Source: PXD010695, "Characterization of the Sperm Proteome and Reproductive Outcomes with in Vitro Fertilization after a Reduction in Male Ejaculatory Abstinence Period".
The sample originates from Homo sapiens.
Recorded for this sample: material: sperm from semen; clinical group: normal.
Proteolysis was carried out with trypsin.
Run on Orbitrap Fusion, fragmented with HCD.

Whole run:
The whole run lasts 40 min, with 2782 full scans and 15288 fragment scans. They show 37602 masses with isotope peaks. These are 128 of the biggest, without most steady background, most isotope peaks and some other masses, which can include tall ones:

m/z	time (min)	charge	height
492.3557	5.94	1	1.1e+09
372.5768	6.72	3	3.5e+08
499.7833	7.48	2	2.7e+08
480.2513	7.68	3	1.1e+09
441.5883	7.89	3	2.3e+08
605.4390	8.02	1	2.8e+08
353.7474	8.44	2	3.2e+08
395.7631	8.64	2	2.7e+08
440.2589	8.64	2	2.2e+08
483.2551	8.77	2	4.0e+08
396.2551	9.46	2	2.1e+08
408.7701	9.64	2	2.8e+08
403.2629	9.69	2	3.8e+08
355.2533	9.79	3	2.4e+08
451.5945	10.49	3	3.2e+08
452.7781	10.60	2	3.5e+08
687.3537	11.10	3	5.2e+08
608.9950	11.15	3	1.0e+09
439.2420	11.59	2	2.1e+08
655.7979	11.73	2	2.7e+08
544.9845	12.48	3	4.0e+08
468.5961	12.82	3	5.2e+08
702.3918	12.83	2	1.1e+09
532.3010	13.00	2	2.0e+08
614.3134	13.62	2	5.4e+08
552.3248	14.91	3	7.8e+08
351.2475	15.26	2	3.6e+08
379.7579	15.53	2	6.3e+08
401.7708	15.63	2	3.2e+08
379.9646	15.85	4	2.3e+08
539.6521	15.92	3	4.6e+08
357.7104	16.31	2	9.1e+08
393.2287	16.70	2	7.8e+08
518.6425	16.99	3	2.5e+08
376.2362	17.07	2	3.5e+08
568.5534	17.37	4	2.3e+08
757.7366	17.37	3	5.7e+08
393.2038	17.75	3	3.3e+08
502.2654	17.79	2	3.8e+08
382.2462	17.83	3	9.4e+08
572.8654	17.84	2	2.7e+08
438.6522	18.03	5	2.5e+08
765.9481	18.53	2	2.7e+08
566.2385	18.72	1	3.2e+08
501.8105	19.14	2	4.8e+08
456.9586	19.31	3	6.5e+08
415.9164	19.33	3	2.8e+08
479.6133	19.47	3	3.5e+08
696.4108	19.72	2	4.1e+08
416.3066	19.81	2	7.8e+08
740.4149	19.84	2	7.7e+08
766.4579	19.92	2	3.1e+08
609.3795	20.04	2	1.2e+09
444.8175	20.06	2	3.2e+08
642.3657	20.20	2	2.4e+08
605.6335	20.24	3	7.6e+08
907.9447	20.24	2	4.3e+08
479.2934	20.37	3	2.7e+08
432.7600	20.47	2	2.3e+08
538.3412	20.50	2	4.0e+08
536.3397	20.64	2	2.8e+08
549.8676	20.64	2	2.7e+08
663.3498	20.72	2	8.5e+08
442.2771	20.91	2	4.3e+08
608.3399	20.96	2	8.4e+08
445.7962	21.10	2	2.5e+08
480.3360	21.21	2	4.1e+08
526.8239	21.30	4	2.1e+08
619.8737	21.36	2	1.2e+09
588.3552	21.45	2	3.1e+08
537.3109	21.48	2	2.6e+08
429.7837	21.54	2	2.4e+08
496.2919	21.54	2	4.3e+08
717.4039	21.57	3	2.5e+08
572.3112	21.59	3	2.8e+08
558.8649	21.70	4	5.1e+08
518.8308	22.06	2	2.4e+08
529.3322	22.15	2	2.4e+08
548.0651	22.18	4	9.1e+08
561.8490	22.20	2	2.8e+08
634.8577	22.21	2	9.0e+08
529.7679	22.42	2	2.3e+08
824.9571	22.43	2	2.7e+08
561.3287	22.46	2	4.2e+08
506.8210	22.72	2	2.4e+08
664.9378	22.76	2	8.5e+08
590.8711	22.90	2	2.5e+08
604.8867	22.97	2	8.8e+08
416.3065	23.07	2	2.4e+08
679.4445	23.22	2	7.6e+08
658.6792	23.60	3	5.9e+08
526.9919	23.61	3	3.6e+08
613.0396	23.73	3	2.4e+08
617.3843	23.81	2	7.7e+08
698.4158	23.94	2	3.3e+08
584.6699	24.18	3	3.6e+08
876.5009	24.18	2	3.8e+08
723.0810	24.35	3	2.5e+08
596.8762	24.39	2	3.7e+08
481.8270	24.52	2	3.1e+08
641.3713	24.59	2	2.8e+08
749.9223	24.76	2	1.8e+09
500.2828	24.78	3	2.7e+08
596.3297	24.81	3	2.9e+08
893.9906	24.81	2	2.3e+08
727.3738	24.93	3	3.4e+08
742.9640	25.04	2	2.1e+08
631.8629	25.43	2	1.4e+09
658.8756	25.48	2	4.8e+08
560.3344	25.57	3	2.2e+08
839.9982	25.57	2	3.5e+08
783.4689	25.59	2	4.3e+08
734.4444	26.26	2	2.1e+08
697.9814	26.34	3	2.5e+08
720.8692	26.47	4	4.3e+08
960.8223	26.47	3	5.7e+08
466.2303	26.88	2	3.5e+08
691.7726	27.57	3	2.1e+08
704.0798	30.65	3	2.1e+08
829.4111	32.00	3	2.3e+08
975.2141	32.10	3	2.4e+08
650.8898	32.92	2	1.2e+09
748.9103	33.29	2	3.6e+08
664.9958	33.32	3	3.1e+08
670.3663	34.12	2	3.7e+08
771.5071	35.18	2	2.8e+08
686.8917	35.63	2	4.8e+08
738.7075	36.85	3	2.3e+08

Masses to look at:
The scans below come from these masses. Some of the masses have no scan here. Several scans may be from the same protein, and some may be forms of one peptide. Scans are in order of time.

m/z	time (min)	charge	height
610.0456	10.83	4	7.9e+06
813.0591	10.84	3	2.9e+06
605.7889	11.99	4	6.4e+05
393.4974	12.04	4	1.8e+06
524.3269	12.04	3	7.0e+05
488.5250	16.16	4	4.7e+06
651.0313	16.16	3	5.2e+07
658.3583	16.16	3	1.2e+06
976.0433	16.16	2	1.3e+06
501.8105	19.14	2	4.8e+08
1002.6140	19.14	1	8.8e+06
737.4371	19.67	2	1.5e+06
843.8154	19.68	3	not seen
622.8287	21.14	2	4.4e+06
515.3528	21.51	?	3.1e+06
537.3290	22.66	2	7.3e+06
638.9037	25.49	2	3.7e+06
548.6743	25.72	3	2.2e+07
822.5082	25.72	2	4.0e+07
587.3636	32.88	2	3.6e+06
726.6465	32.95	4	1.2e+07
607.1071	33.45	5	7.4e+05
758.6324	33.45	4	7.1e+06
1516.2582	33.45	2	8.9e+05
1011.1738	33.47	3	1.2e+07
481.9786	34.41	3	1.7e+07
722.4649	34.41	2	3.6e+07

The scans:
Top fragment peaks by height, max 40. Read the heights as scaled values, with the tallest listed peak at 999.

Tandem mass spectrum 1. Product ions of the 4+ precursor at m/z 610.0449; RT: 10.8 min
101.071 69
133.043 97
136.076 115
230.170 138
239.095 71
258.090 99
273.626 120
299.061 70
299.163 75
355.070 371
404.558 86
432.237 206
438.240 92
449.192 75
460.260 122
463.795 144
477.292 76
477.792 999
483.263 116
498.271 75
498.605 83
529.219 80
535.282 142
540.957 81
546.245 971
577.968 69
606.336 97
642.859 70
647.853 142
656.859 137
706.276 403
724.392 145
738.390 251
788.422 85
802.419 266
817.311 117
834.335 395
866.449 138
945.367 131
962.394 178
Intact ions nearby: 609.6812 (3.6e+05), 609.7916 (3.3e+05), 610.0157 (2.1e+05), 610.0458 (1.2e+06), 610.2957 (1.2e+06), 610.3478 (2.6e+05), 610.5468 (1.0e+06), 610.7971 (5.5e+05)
Fragment ions:
449.19  y3 +C(+57.02)NR
546.25  y4 +P
273.63  y4^2+
706.28  y5 +C(+57.02)
834.34  y6 +Q
962.39  y7 +Q
460.26  b2 +(+229.16)-TE
299.16  b3^2+ +H
477.79  b4^2+ +K(+229.16)
606.34  b6^2+ +PC(+57.02)
404.56  b6^3+
656.86  b7^2+ +T
438.24  b7^3+
738.39  b8^2+ +Y
802.42  b9^2+ +Q
535.28  b9^3+
866.45  b10^2+ +Q
577.97  b10^3+
529.22  y4-NH3
817.31  y6-NH3
945.37  y7-NH3
647.85  b7-H2O^2+
258.09  PC(+57.02) internal
101.07  immonium Q
133.04  immonium C(cam)
136.08  immonium Y
230.17  tag ion
First choice: (+229.16)-TEHK(+229.16)PC(+57.02)TYQQC(+57.02)PC(+57.02)NR, near certain, 99%
From: Protein MENT (MENT, Q9BUN1)

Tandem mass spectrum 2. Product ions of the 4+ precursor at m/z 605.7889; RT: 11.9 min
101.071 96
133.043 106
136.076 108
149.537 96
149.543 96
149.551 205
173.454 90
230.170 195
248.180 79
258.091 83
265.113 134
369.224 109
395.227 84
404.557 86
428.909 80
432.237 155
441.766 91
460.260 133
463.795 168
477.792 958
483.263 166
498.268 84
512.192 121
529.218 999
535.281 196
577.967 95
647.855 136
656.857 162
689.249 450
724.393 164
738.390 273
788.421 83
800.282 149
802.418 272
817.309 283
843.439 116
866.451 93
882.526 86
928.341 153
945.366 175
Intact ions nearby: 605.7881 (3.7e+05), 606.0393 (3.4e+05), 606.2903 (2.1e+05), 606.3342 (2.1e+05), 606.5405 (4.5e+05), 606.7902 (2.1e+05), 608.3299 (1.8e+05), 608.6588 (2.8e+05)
Against scan 1, the neutral mass is about 17.02 Da lighter. The peaks in common include that scan's b4^2+, b6^3+, b7^2+, b8^2+, b9^2+, b9^3+, b10^2+ and b10^3+. Moved by the same mass, divided by the ion's charge: that scan's y4 to 529.22, y4^2+ to 265.11, y5 to 689.25, y6 to 817.31, y7 to 945.37.
Fragment ions:
529.22  y4
265.11  y4^2+
689.25  y5 +C(+57.02)
817.31  y6 +Q
945.37  y7 +Q
460.26  b2 +(+229.16)-TE
477.79  b4^2+ +HK(+229.16)
404.56  b6^3+ +PC(+57.02)
656.86  b7^2+ +T
738.39  b8^2+ +Y
802.42  b9^2+ +Q
535.28  b9^3+
866.45  b10^2+ +Q
577.97  b10^3+
512.19  y4-NH3
800.28  y6-NH3
928.34  y7-NH3
647.86  b7-H2O^2+
258.09  PC(+57.02) internal
101.07  immonium Q
133.04  immonium C(cam)
136.08  immonium Y
230.17  tag ion
First choice: (+229.16)-TEHK(+229.16)PC(+57.02)TYQQC(+57.02)PC(+57.02)N(-17.03)R, likely, 70% or other, long shot, 30%
From: Protein MENT (MENT, Q9BUN1), if the peptide is right

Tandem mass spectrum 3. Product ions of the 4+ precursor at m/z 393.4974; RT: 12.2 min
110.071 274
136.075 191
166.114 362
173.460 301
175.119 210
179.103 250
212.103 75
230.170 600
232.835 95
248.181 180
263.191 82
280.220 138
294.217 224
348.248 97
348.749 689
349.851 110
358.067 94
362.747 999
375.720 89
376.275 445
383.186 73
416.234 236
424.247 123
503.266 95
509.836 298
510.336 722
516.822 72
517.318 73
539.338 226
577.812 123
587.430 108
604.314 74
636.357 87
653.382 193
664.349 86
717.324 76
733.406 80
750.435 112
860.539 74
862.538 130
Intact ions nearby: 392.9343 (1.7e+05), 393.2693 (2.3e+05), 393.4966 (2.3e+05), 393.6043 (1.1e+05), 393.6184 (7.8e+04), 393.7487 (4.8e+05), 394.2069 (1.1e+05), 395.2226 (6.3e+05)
Fragment ions:
376.28  y1 +K(+229.16)
539.34  y2 +Y
653.38  y3 +N
750.44  y4 +P
375.72  y4^2+
424.25  y5^2+ +P
587.43  b1 +(+229.16)-K(+229.16)
294.22  b1^2+
362.75  b2^2+ +H
516.82  b5^2+ +PPN
636.36  y3-NH3
733.41  y4-NH3
110.07  immonium H
136.08  immonium Y
230.17  tag ion
First choice: (+229.16)-K(+229.16)HPPNYK(+229.16), near certain, 99%
From: Intermembrane lipid transfer protein VPS13A (VPS13A, Q96RL7)

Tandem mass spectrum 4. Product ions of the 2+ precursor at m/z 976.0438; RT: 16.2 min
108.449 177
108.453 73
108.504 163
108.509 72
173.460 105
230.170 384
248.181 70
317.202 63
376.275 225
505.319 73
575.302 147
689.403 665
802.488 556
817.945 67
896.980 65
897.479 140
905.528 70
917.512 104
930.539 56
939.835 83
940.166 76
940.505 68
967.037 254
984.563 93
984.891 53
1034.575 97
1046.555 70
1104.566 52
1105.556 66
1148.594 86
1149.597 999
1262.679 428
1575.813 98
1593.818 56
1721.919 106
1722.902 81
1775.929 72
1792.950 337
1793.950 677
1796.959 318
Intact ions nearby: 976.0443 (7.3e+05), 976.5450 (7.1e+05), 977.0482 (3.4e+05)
Fragment ions:
376.28  y1 +K(+229.16)
505.32  y2 +E
689.40  y4 +PS
802.49  y5 +I
917.51  y6 +D
1046.56  y7 +E
817.95  y10^2+ +AC(+57.02)K(+229.16)
317.20  b1 +(+229.16)-S
905.53  b4 +AC(+57.02)K(+229.16)
1034.58  b5 +E
1149.60  b6 +D
575.30  b6^2+
1262.68  b7 +I
1575.81  b10 +PSE
967.04  parent-H2O^2+
230.17  tag ion
First choice: (+229.16)-SAC(+57.02)K(+229.16)EDIPSEK(+229.16), near certain, 99%
From: Astrocytic phosphoprotein PEA-15 (PEA15, Q15121)

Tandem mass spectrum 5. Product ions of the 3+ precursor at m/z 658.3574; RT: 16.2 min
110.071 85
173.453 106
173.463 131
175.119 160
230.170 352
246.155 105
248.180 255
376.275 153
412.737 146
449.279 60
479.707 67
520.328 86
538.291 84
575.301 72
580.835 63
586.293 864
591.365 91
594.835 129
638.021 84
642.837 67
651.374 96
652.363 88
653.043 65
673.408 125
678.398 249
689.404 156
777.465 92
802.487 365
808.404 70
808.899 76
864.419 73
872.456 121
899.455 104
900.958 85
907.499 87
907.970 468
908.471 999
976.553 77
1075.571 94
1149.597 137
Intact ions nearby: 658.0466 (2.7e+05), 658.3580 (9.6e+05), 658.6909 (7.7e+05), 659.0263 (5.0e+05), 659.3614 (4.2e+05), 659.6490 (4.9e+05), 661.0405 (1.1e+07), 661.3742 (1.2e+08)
Fragment ions: no ion series assigned
First choice: unassigned

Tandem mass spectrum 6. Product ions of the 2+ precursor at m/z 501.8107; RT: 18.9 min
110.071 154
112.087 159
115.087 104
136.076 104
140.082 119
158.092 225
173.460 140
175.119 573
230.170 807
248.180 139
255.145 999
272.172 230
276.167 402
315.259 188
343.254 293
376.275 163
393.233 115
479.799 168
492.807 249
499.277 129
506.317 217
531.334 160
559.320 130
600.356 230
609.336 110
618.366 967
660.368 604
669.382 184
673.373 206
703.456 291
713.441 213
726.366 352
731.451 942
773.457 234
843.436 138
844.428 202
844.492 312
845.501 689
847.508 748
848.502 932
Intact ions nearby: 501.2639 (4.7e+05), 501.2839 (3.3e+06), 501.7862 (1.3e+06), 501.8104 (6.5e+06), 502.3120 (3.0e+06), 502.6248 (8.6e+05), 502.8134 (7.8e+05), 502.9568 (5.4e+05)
Fragment ions:
175.12  y1 +R
272.17  y2 +P
559.32  y5 +SSL
660.37  y6 +T
343.25  b1 +(+229.16)-L
531.33  b3 +TS
618.37  b4 +S
731.45  b5 +L
158.09  y1-NH3
255.15  y2-NH3
600.36  b4-H2O
713.44  b5-H2O
315.26  a1
703.46  a5
492.81  parent-H2O^2+
112.09  immonium R-NH3
230.17  tag ion
First choice: (+229.16)-LTSSLPR, near certain, 99%
From: Protein MENT (MENT, Q9BUN1)

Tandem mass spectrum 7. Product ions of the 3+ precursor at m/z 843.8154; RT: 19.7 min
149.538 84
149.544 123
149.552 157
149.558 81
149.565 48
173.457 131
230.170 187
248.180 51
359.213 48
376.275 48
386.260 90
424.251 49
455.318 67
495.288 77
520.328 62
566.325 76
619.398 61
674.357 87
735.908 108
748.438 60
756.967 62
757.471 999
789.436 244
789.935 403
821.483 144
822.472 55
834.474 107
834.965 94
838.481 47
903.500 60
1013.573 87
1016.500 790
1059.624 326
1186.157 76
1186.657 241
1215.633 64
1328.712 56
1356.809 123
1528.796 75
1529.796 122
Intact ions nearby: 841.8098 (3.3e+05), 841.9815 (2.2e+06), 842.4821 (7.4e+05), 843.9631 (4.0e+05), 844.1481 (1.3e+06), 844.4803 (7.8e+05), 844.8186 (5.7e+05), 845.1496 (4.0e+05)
Fragment ions:
376.28  y1 +K(+229.16)
520.33  y3 +SG
619.40  y4 +V
748.44  y5 +E
1059.62  y8 +PTI
757.47  y10^2+ +PK(+229.16)
424.25  b2 +(+229.16)-GH
495.29  b3 +A
566.33  b4 +A
1016.50  b8
735.91  b10^2+ +PK(+229.16)
834.97  b12^2+ +PT
455.32  PK(+229.16) internal
230.17  tag ion
First choice: (+229.16)-GHAAFTSDPK(+229.16)PTIEVSGK(+229.16), near certain, 99%
From: Glutathione reductase, mitochondrial (GSR, P00390)

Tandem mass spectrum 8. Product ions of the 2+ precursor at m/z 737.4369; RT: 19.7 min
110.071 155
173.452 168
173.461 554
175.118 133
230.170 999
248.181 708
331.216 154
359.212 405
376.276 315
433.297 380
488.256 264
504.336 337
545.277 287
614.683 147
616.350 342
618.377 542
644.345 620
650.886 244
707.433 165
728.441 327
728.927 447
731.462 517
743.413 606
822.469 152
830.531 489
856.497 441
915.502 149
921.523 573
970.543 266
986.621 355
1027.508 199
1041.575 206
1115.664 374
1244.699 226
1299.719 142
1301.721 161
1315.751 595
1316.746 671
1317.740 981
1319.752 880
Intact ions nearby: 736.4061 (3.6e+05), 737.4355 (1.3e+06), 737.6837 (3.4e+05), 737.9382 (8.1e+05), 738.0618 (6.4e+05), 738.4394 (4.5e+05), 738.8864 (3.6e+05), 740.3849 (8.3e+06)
Fragment ions:
376.28  y1 +K(+229.16)
433.30  y2 +G
504.34  y3 +A
618.38  y4 +N
731.46  y5 +I
830.53  y6 +V
986.62  y8 +GV
1115.66  y9 +E
359.21  b1 +(+229.16)-E
488.26  b2 +E
545.28  b3 +G
644.35  b4 +V
743.41  b5 +V
856.50  b6 +I
970.54  b7 +N
1041.58  b8 +A
331.22  a1
616.35  a4
728.93  parent-NH3^2+
230.17  tag ion
First choice: (+229.16)-EEGVVINAGK(+229.16), near certain, 99%
From: Protein MENT (MENT, Q9BUN1)

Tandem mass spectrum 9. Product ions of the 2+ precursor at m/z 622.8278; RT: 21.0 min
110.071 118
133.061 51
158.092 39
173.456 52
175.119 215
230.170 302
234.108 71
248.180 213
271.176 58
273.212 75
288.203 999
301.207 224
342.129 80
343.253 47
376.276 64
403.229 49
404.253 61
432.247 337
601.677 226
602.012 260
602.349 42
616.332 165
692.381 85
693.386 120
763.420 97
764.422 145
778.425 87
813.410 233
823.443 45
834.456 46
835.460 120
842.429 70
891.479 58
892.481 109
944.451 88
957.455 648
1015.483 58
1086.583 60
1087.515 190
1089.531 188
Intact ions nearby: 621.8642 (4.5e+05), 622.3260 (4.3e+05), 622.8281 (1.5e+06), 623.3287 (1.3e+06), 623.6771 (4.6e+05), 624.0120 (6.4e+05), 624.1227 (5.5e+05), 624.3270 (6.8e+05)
Fragment ions:
175.12  y1 +R
288.20  y2 +L
403.23  y3 +D
813.41  y7
944.45  y8 +M
301.21  b1 +(+229.16)-A
432.25  b2 +M
616.33  b4 +PS
842.43  b6 +PE
957.46  b7 +D
158.09  y1-NH3
271.18  y2-NH3
273.21  a1
404.25  a2
342.13  PED internal
230.17  tag ion
First choice: (+229.16)-AMPSPEDLR, near certain, 99%
From: Protein MENT (MENT, Q9BUN1)

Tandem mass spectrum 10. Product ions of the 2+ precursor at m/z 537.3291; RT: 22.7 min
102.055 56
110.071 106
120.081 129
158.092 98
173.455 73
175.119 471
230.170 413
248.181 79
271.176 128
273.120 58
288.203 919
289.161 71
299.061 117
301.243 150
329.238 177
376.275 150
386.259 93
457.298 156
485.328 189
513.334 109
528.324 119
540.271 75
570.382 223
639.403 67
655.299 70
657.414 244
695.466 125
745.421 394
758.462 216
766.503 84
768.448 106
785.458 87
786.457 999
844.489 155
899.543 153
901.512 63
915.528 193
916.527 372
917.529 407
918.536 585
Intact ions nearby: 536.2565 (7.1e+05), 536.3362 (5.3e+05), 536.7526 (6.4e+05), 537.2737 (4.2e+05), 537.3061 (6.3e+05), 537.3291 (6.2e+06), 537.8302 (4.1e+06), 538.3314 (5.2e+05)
Fragment ions:
175.12  y1 +R
288.20  y2 +L
745.42  y7
329.24  b1 +(+229.16)-V
386.26  b2 +G
457.30  b3 +A
570.38  b4 +L
657.41  b5 +S
786.46  b6 +Q(+0.98)
899.54  b7 +L
158.09  y1-NH3
271.18  y2-NH3
639.40  b5-H2O
768.45  b6-H2O
301.24  a1
758.46  a6
528.32  parent-H2O^2+
230.17  tag ion
First choice: (+229.16)-VGALSQ(+0.98)LR, near certain, 99%
From: Protein MENT (MENT, Q9BUN1)

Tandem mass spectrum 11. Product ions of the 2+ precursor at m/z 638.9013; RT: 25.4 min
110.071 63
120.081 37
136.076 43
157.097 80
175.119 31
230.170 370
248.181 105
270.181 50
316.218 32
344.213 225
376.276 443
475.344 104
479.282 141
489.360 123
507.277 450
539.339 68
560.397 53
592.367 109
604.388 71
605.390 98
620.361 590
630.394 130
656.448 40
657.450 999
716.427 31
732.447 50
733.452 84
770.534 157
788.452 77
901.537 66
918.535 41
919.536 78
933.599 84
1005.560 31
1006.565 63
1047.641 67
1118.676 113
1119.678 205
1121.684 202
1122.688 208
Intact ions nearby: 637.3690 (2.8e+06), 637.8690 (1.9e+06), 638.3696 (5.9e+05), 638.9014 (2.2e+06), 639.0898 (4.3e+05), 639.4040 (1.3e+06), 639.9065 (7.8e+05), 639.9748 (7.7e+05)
Fragment ions:
376.28  y1 +K(+229.16)
489.36  y2 +L
560.40  y3 +A
657.45  y4 +P
770.53  y5 +L
933.60  y6 +Y
344.21  b1 +(+229.16)-N
507.28  b2 +Y
620.36  b3 +L
788.45  b5 +PA
901.54  b6 +L
316.22  a1
479.28  a2
592.37  a3
630.39  parent-NH3^2+
136.08  immonium Y
230.17  tag ion
First choice: (+229.16)-NYLPALK(+229.16), very likely, 90%
From: Intermembrane lipid transfer protein VPS13A (VPS13A, Q96RL7)

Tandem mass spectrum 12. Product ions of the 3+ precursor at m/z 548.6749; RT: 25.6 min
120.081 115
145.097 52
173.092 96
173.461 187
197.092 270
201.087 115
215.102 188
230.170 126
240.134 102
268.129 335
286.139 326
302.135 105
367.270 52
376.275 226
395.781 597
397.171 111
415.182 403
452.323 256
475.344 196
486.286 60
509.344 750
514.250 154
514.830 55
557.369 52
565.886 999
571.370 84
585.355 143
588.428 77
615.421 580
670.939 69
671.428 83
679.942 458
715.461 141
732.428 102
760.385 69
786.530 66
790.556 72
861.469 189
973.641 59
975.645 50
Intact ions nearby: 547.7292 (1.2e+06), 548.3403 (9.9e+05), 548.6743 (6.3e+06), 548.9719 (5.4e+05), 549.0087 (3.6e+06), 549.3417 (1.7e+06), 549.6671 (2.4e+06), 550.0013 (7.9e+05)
Fragment ions:
376.28  y1 +K(+229.16)
367.27  y2^2+ +K(+229.16)
790.56  y3 +G
395.78  y3^2+
452.32  y4^2+ +I
509.34  y5^2+ +N
565.89  y6^2+ +L
615.42  y7^2+ +V
679.94  y8^2+ +E
715.46  y9^2+ +A
215.10  b2 +(+42.01)-AT
286.14  b3 +A
415.18  b4 +E
514.25  b5 +V
557.37  y6-NH3^2+
670.94  y8-H2O^2+
671.43  y8-NH3^2+
197.09  b2-H2O
268.13  b3-H2O
397.17  b4-H2O
145.10  TA-CO internal
173.09  TA internal
201.09  AE internal
302.14  TAE internal
230.17  tag ion
First choice: (+42.01)-ATAEVLNIGK(+229.16)K(+229.16), near certain, 99%
From: Bifunctional phosphoribosylaminoimidazole carboxylase/phosphoribosylaminoimidazole succinocarboxamide synthetase (PAICS, P22234)
Apparently also in the isolation window: (+229.16)-QAGVFEPTIVK(+229.16) (3+, m/z 549.67): y2 475.34, b3 486.29, b4 585.36, y3 588.43, b5 732.43, y5 786.53, b6 861.47

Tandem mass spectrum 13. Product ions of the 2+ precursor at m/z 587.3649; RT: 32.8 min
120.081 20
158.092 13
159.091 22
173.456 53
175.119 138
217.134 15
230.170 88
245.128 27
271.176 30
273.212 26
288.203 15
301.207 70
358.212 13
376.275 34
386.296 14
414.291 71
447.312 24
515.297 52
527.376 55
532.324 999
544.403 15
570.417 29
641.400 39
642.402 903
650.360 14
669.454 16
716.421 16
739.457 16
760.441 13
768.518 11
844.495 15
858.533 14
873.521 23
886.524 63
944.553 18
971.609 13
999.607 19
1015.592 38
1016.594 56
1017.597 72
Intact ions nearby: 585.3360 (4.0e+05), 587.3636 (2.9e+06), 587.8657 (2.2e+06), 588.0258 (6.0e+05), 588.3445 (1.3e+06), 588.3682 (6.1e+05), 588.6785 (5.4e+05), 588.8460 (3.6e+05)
Fragment ions:
175.12  y1 +R
288.20  y2 +L
532.32  y4 +PF
760.44  y6 +LD
873.52  y7 +L
301.21  b1 +(+229.16)-A
414.29  b2 +L
527.38  b3 +L
642.40  b4 +D
739.46  b5 +P
886.52  b6 +F
999.61  b7 +L
158.09  y1-NH3
271.18  y2-NH3
515.30  y4-NH3
273.21  a1
386.30  a2
858.53  a6
971.61  a7
217.13  PF-CO internal
245.13  PF internal
358.21  PFL internal
120.08  immonium F
230.17  tag ion
First choice: (+229.16)-ALLDPFLR, near certain, 99%
From: Coiled-coil domain-containing protein 188 (CCDC188, H7C350)

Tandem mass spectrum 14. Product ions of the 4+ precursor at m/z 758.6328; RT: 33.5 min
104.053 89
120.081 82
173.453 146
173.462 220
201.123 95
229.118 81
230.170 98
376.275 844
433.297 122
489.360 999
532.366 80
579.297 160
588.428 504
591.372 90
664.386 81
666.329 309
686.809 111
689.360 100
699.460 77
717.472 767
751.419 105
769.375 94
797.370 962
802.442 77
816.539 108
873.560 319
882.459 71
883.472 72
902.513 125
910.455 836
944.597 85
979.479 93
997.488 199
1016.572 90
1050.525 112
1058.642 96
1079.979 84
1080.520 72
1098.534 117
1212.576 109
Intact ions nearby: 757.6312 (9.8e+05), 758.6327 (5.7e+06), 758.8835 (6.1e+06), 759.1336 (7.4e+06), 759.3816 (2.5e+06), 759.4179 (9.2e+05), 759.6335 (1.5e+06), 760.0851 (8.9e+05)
Fragment ions:
376.28  y1 +K(+229.16)
489.36  y2 +L
588.43  y3 +V
717.47  y4 +E
816.54  y5 +V
873.56  y6 +G
944.60  y7 +A
1058.64  y8 +N
579.30  b3 +(+229.16)-SFD
666.33  b4 +S
797.37  b5 +M
910.46  b6 +I
997.49  b7 +S
1098.53  b8 +T
1212.58  b9 +N
699.46  y4-H2O
979.48  b7-H2O
1080.52  b8-H2O
769.38  a5
882.46  a6
201.12  IS internal
229.12  VE internal
104.05  immonium M
120.08  immonium F
230.17  tag ion
First choice: (+229.16)-SFDSMISTNC(+57.02)TEELENAGVEVLK(+229.16), near certain, 99%
From: Glutathione reductase, mitochondrial (GSR, P00390)
Apparently also in the isolation window: (+229.16)-SALYSPSDPLTLLQADTVR (3+, m/z 759.42): b4 664.39, y6 689.36, b5 751.42, y7 802.44, y9 1016.57, b8 1050.53

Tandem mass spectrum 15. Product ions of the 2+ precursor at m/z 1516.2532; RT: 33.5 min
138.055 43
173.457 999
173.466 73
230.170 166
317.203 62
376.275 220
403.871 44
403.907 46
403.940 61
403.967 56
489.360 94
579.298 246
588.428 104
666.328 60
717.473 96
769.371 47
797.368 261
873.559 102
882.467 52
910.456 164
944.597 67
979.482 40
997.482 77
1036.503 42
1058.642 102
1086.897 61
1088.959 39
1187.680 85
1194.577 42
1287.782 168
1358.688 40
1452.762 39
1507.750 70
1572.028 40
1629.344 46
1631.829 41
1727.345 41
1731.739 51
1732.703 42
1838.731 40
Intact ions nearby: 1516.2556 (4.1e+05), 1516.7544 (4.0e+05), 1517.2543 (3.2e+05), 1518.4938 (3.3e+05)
Same neutral mass as scan 14, in a different charge state and at about the same time. Recurring here: scan 14's b7, y1, y2, y3, y4, y6, y7 and y8.
Fragment ions:
376.28  y1 +K(+229.16)
489.36  y2 +L
588.43  y3 +V
717.47  y4 +E
873.56  y6 +GV
944.60  y7 +A
1058.64  y8 +N
1187.68  y9 +E
317.20  b1 +(+229.16)-S
579.30  b3 +FD
666.33  b4 +S
797.37  b5 +M
910.46  b6 +I
997.48  b7 +S
1731.74  b13
979.48  b7-H2O
769.37  a5
1507.75  parent-NH3^2+
230.17  tag ion
First choice: (+229.16)-SFDSMISTNC(+57.02)TEELENAGVEVLK(+229.16), near certain, 99%
From: Glutathione reductase, mitochondrial (GSR, P00390)

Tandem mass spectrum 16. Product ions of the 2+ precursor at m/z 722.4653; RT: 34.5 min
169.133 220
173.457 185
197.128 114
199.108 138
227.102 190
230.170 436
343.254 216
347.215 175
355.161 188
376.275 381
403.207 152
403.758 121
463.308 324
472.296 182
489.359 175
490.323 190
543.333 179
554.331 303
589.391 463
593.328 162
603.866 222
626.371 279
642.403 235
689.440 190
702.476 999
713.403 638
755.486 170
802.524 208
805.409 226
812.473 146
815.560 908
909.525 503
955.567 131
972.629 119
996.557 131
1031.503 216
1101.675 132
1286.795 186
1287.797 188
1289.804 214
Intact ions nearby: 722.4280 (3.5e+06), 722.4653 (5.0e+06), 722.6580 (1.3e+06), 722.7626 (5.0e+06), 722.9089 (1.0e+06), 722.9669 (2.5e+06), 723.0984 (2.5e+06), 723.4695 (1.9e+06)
Fragment ions:
376.28  y1 +K(+229.16)
489.36  y2 +L
689.44  y4 +AE
802.52  y5 +I
972.63  y7 +AV
1101.68  y8 +E
343.25  b1 +(+229.16)-L
472.30  b2 +E
543.33  b3 +A
642.40  b4 +V
755.49  b5 +I
955.57  b7 +AE
230.17  tag ion
First choice: (+229.16)-LEAVIAELK(+229.16), near certain, 99%
From: Thioredoxin domain-containing protein 2 (TXNDC2, Q86VQ3)
Apparently also in the isolation window: (+229.16)-LFVLLPEQSPVSYSK(+229.16) (3+, m/z 722.43): y2 463.31, b2 490.32, b3 589.39, y3 626.37, b4 702.48, y4 713.40, y5 812.47, b5 815.56, y6 909.53, y7 996.56

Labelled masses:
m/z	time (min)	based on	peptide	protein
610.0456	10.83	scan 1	(+229.16)-TEHK(+229.16)PC(+57.02)TYQQC(+57.02)PC(+57.02)NR	MENT
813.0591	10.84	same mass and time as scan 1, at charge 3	(+229.16)-TEHK(+229.16)PC(+57.02)TYQQC(+57.02)PC(+57.02)NR	MENT
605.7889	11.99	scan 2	(+229.16)-TEHK(+229.16)PC(+57.02)TYQQC(+57.02)PC(+57.02)N(-17.03)R (uncertain)	MENT, if the peptide is right
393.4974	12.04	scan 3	(+229.16)-K(+229.16)HPPNYK(+229.16)	VPS13A
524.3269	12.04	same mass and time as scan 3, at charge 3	(+229.16)-K(+229.16)HPPNYK(+229.16)	VPS13A
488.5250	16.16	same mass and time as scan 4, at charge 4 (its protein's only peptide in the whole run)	(+229.16)-SAC(+57.02)K(+229.16)EDIPSEK(+229.16)	PEA15 (rests on one peptide)
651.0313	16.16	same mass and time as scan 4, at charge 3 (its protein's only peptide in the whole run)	(+229.16)-SAC(+57.02)K(+229.16)EDIPSEK(+229.16)	PEA15 (rests on one peptide)
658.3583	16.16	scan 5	unlabelled	-
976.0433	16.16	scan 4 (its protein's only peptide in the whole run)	(+229.16)-SAC(+57.02)K(+229.16)EDIPSEK(+229.16)	PEA15 (rests on one peptide)
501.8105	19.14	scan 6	(+229.16)-LTSSLPR	MENT
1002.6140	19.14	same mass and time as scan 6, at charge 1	(+229.16)-LTSSLPR	MENT
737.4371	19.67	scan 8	(+229.16)-EEGVVINAGK(+229.16)	MENT
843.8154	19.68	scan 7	(+229.16)-GHAAFTSDPK(+229.16)PTIEVSGK(+229.16)	GSR
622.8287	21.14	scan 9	(+229.16)-AMPSPEDLR	MENT
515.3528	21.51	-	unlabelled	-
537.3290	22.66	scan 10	(+229.16)-VGALSQ(+0.98)LR	MENT
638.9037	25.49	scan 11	(+229.16)-NYLPALK(+229.16)	VPS13A
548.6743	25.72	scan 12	(+42.01)-ATAEVLNIGK(+229.16)K(+229.16)	PAICS
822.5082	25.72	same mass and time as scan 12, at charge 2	(+42.01)-ATAEVLNIGK(+229.16)K(+229.16)	PAICS
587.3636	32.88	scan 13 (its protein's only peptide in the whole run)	(+229.16)-ALLDPFLR	CCDC188 (rests on one peptide)
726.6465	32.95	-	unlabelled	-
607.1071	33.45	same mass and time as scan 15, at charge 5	(+229.16)-SFDSMISTNC(+57.02)TEELENAGVEVLK(+229.16)	GSR
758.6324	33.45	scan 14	(+229.16)-SFDSMISTNC(+57.02)TEELENAGVEVLK(+229.16)	GSR
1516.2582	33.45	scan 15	(+229.16)-SFDSMISTNC(+57.02)TEELENAGVEVLK(+229.16)	GSR
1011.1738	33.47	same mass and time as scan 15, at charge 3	(+229.16)-SFDSMISTNC(+57.02)TEELENAGVEVLK(+229.16)	GSR
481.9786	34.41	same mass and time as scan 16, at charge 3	(+229.16)-LEAVIAELK(+229.16)	TXNDC2
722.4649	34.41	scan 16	(+229.16)-LEAVIAELK(+229.16)	TXNDC2

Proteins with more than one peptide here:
- Scans 1, 6, 8, 9 and 10: 5 peptides of Protein MENT (MENT, Q9BUN1). These scans cover residues 108-117, 150-156, 192-200 and 235-257 of its 341 residues. Scan 2 may belong here too.
- Scans 3 and 11: 2 peptides of Intermembrane lipid transfer protein VPS13A (VPS13A, Q96RL7). These scans cover residues 2235-2241 and 2625-2631 of its 3174 residues.
- Scans 7, 14 and 15: 2 peptides of Glutathione reductase, mitochondrial (GSR, P00390). These scans cover residues 172-189 and 269-291 of its 522 residues.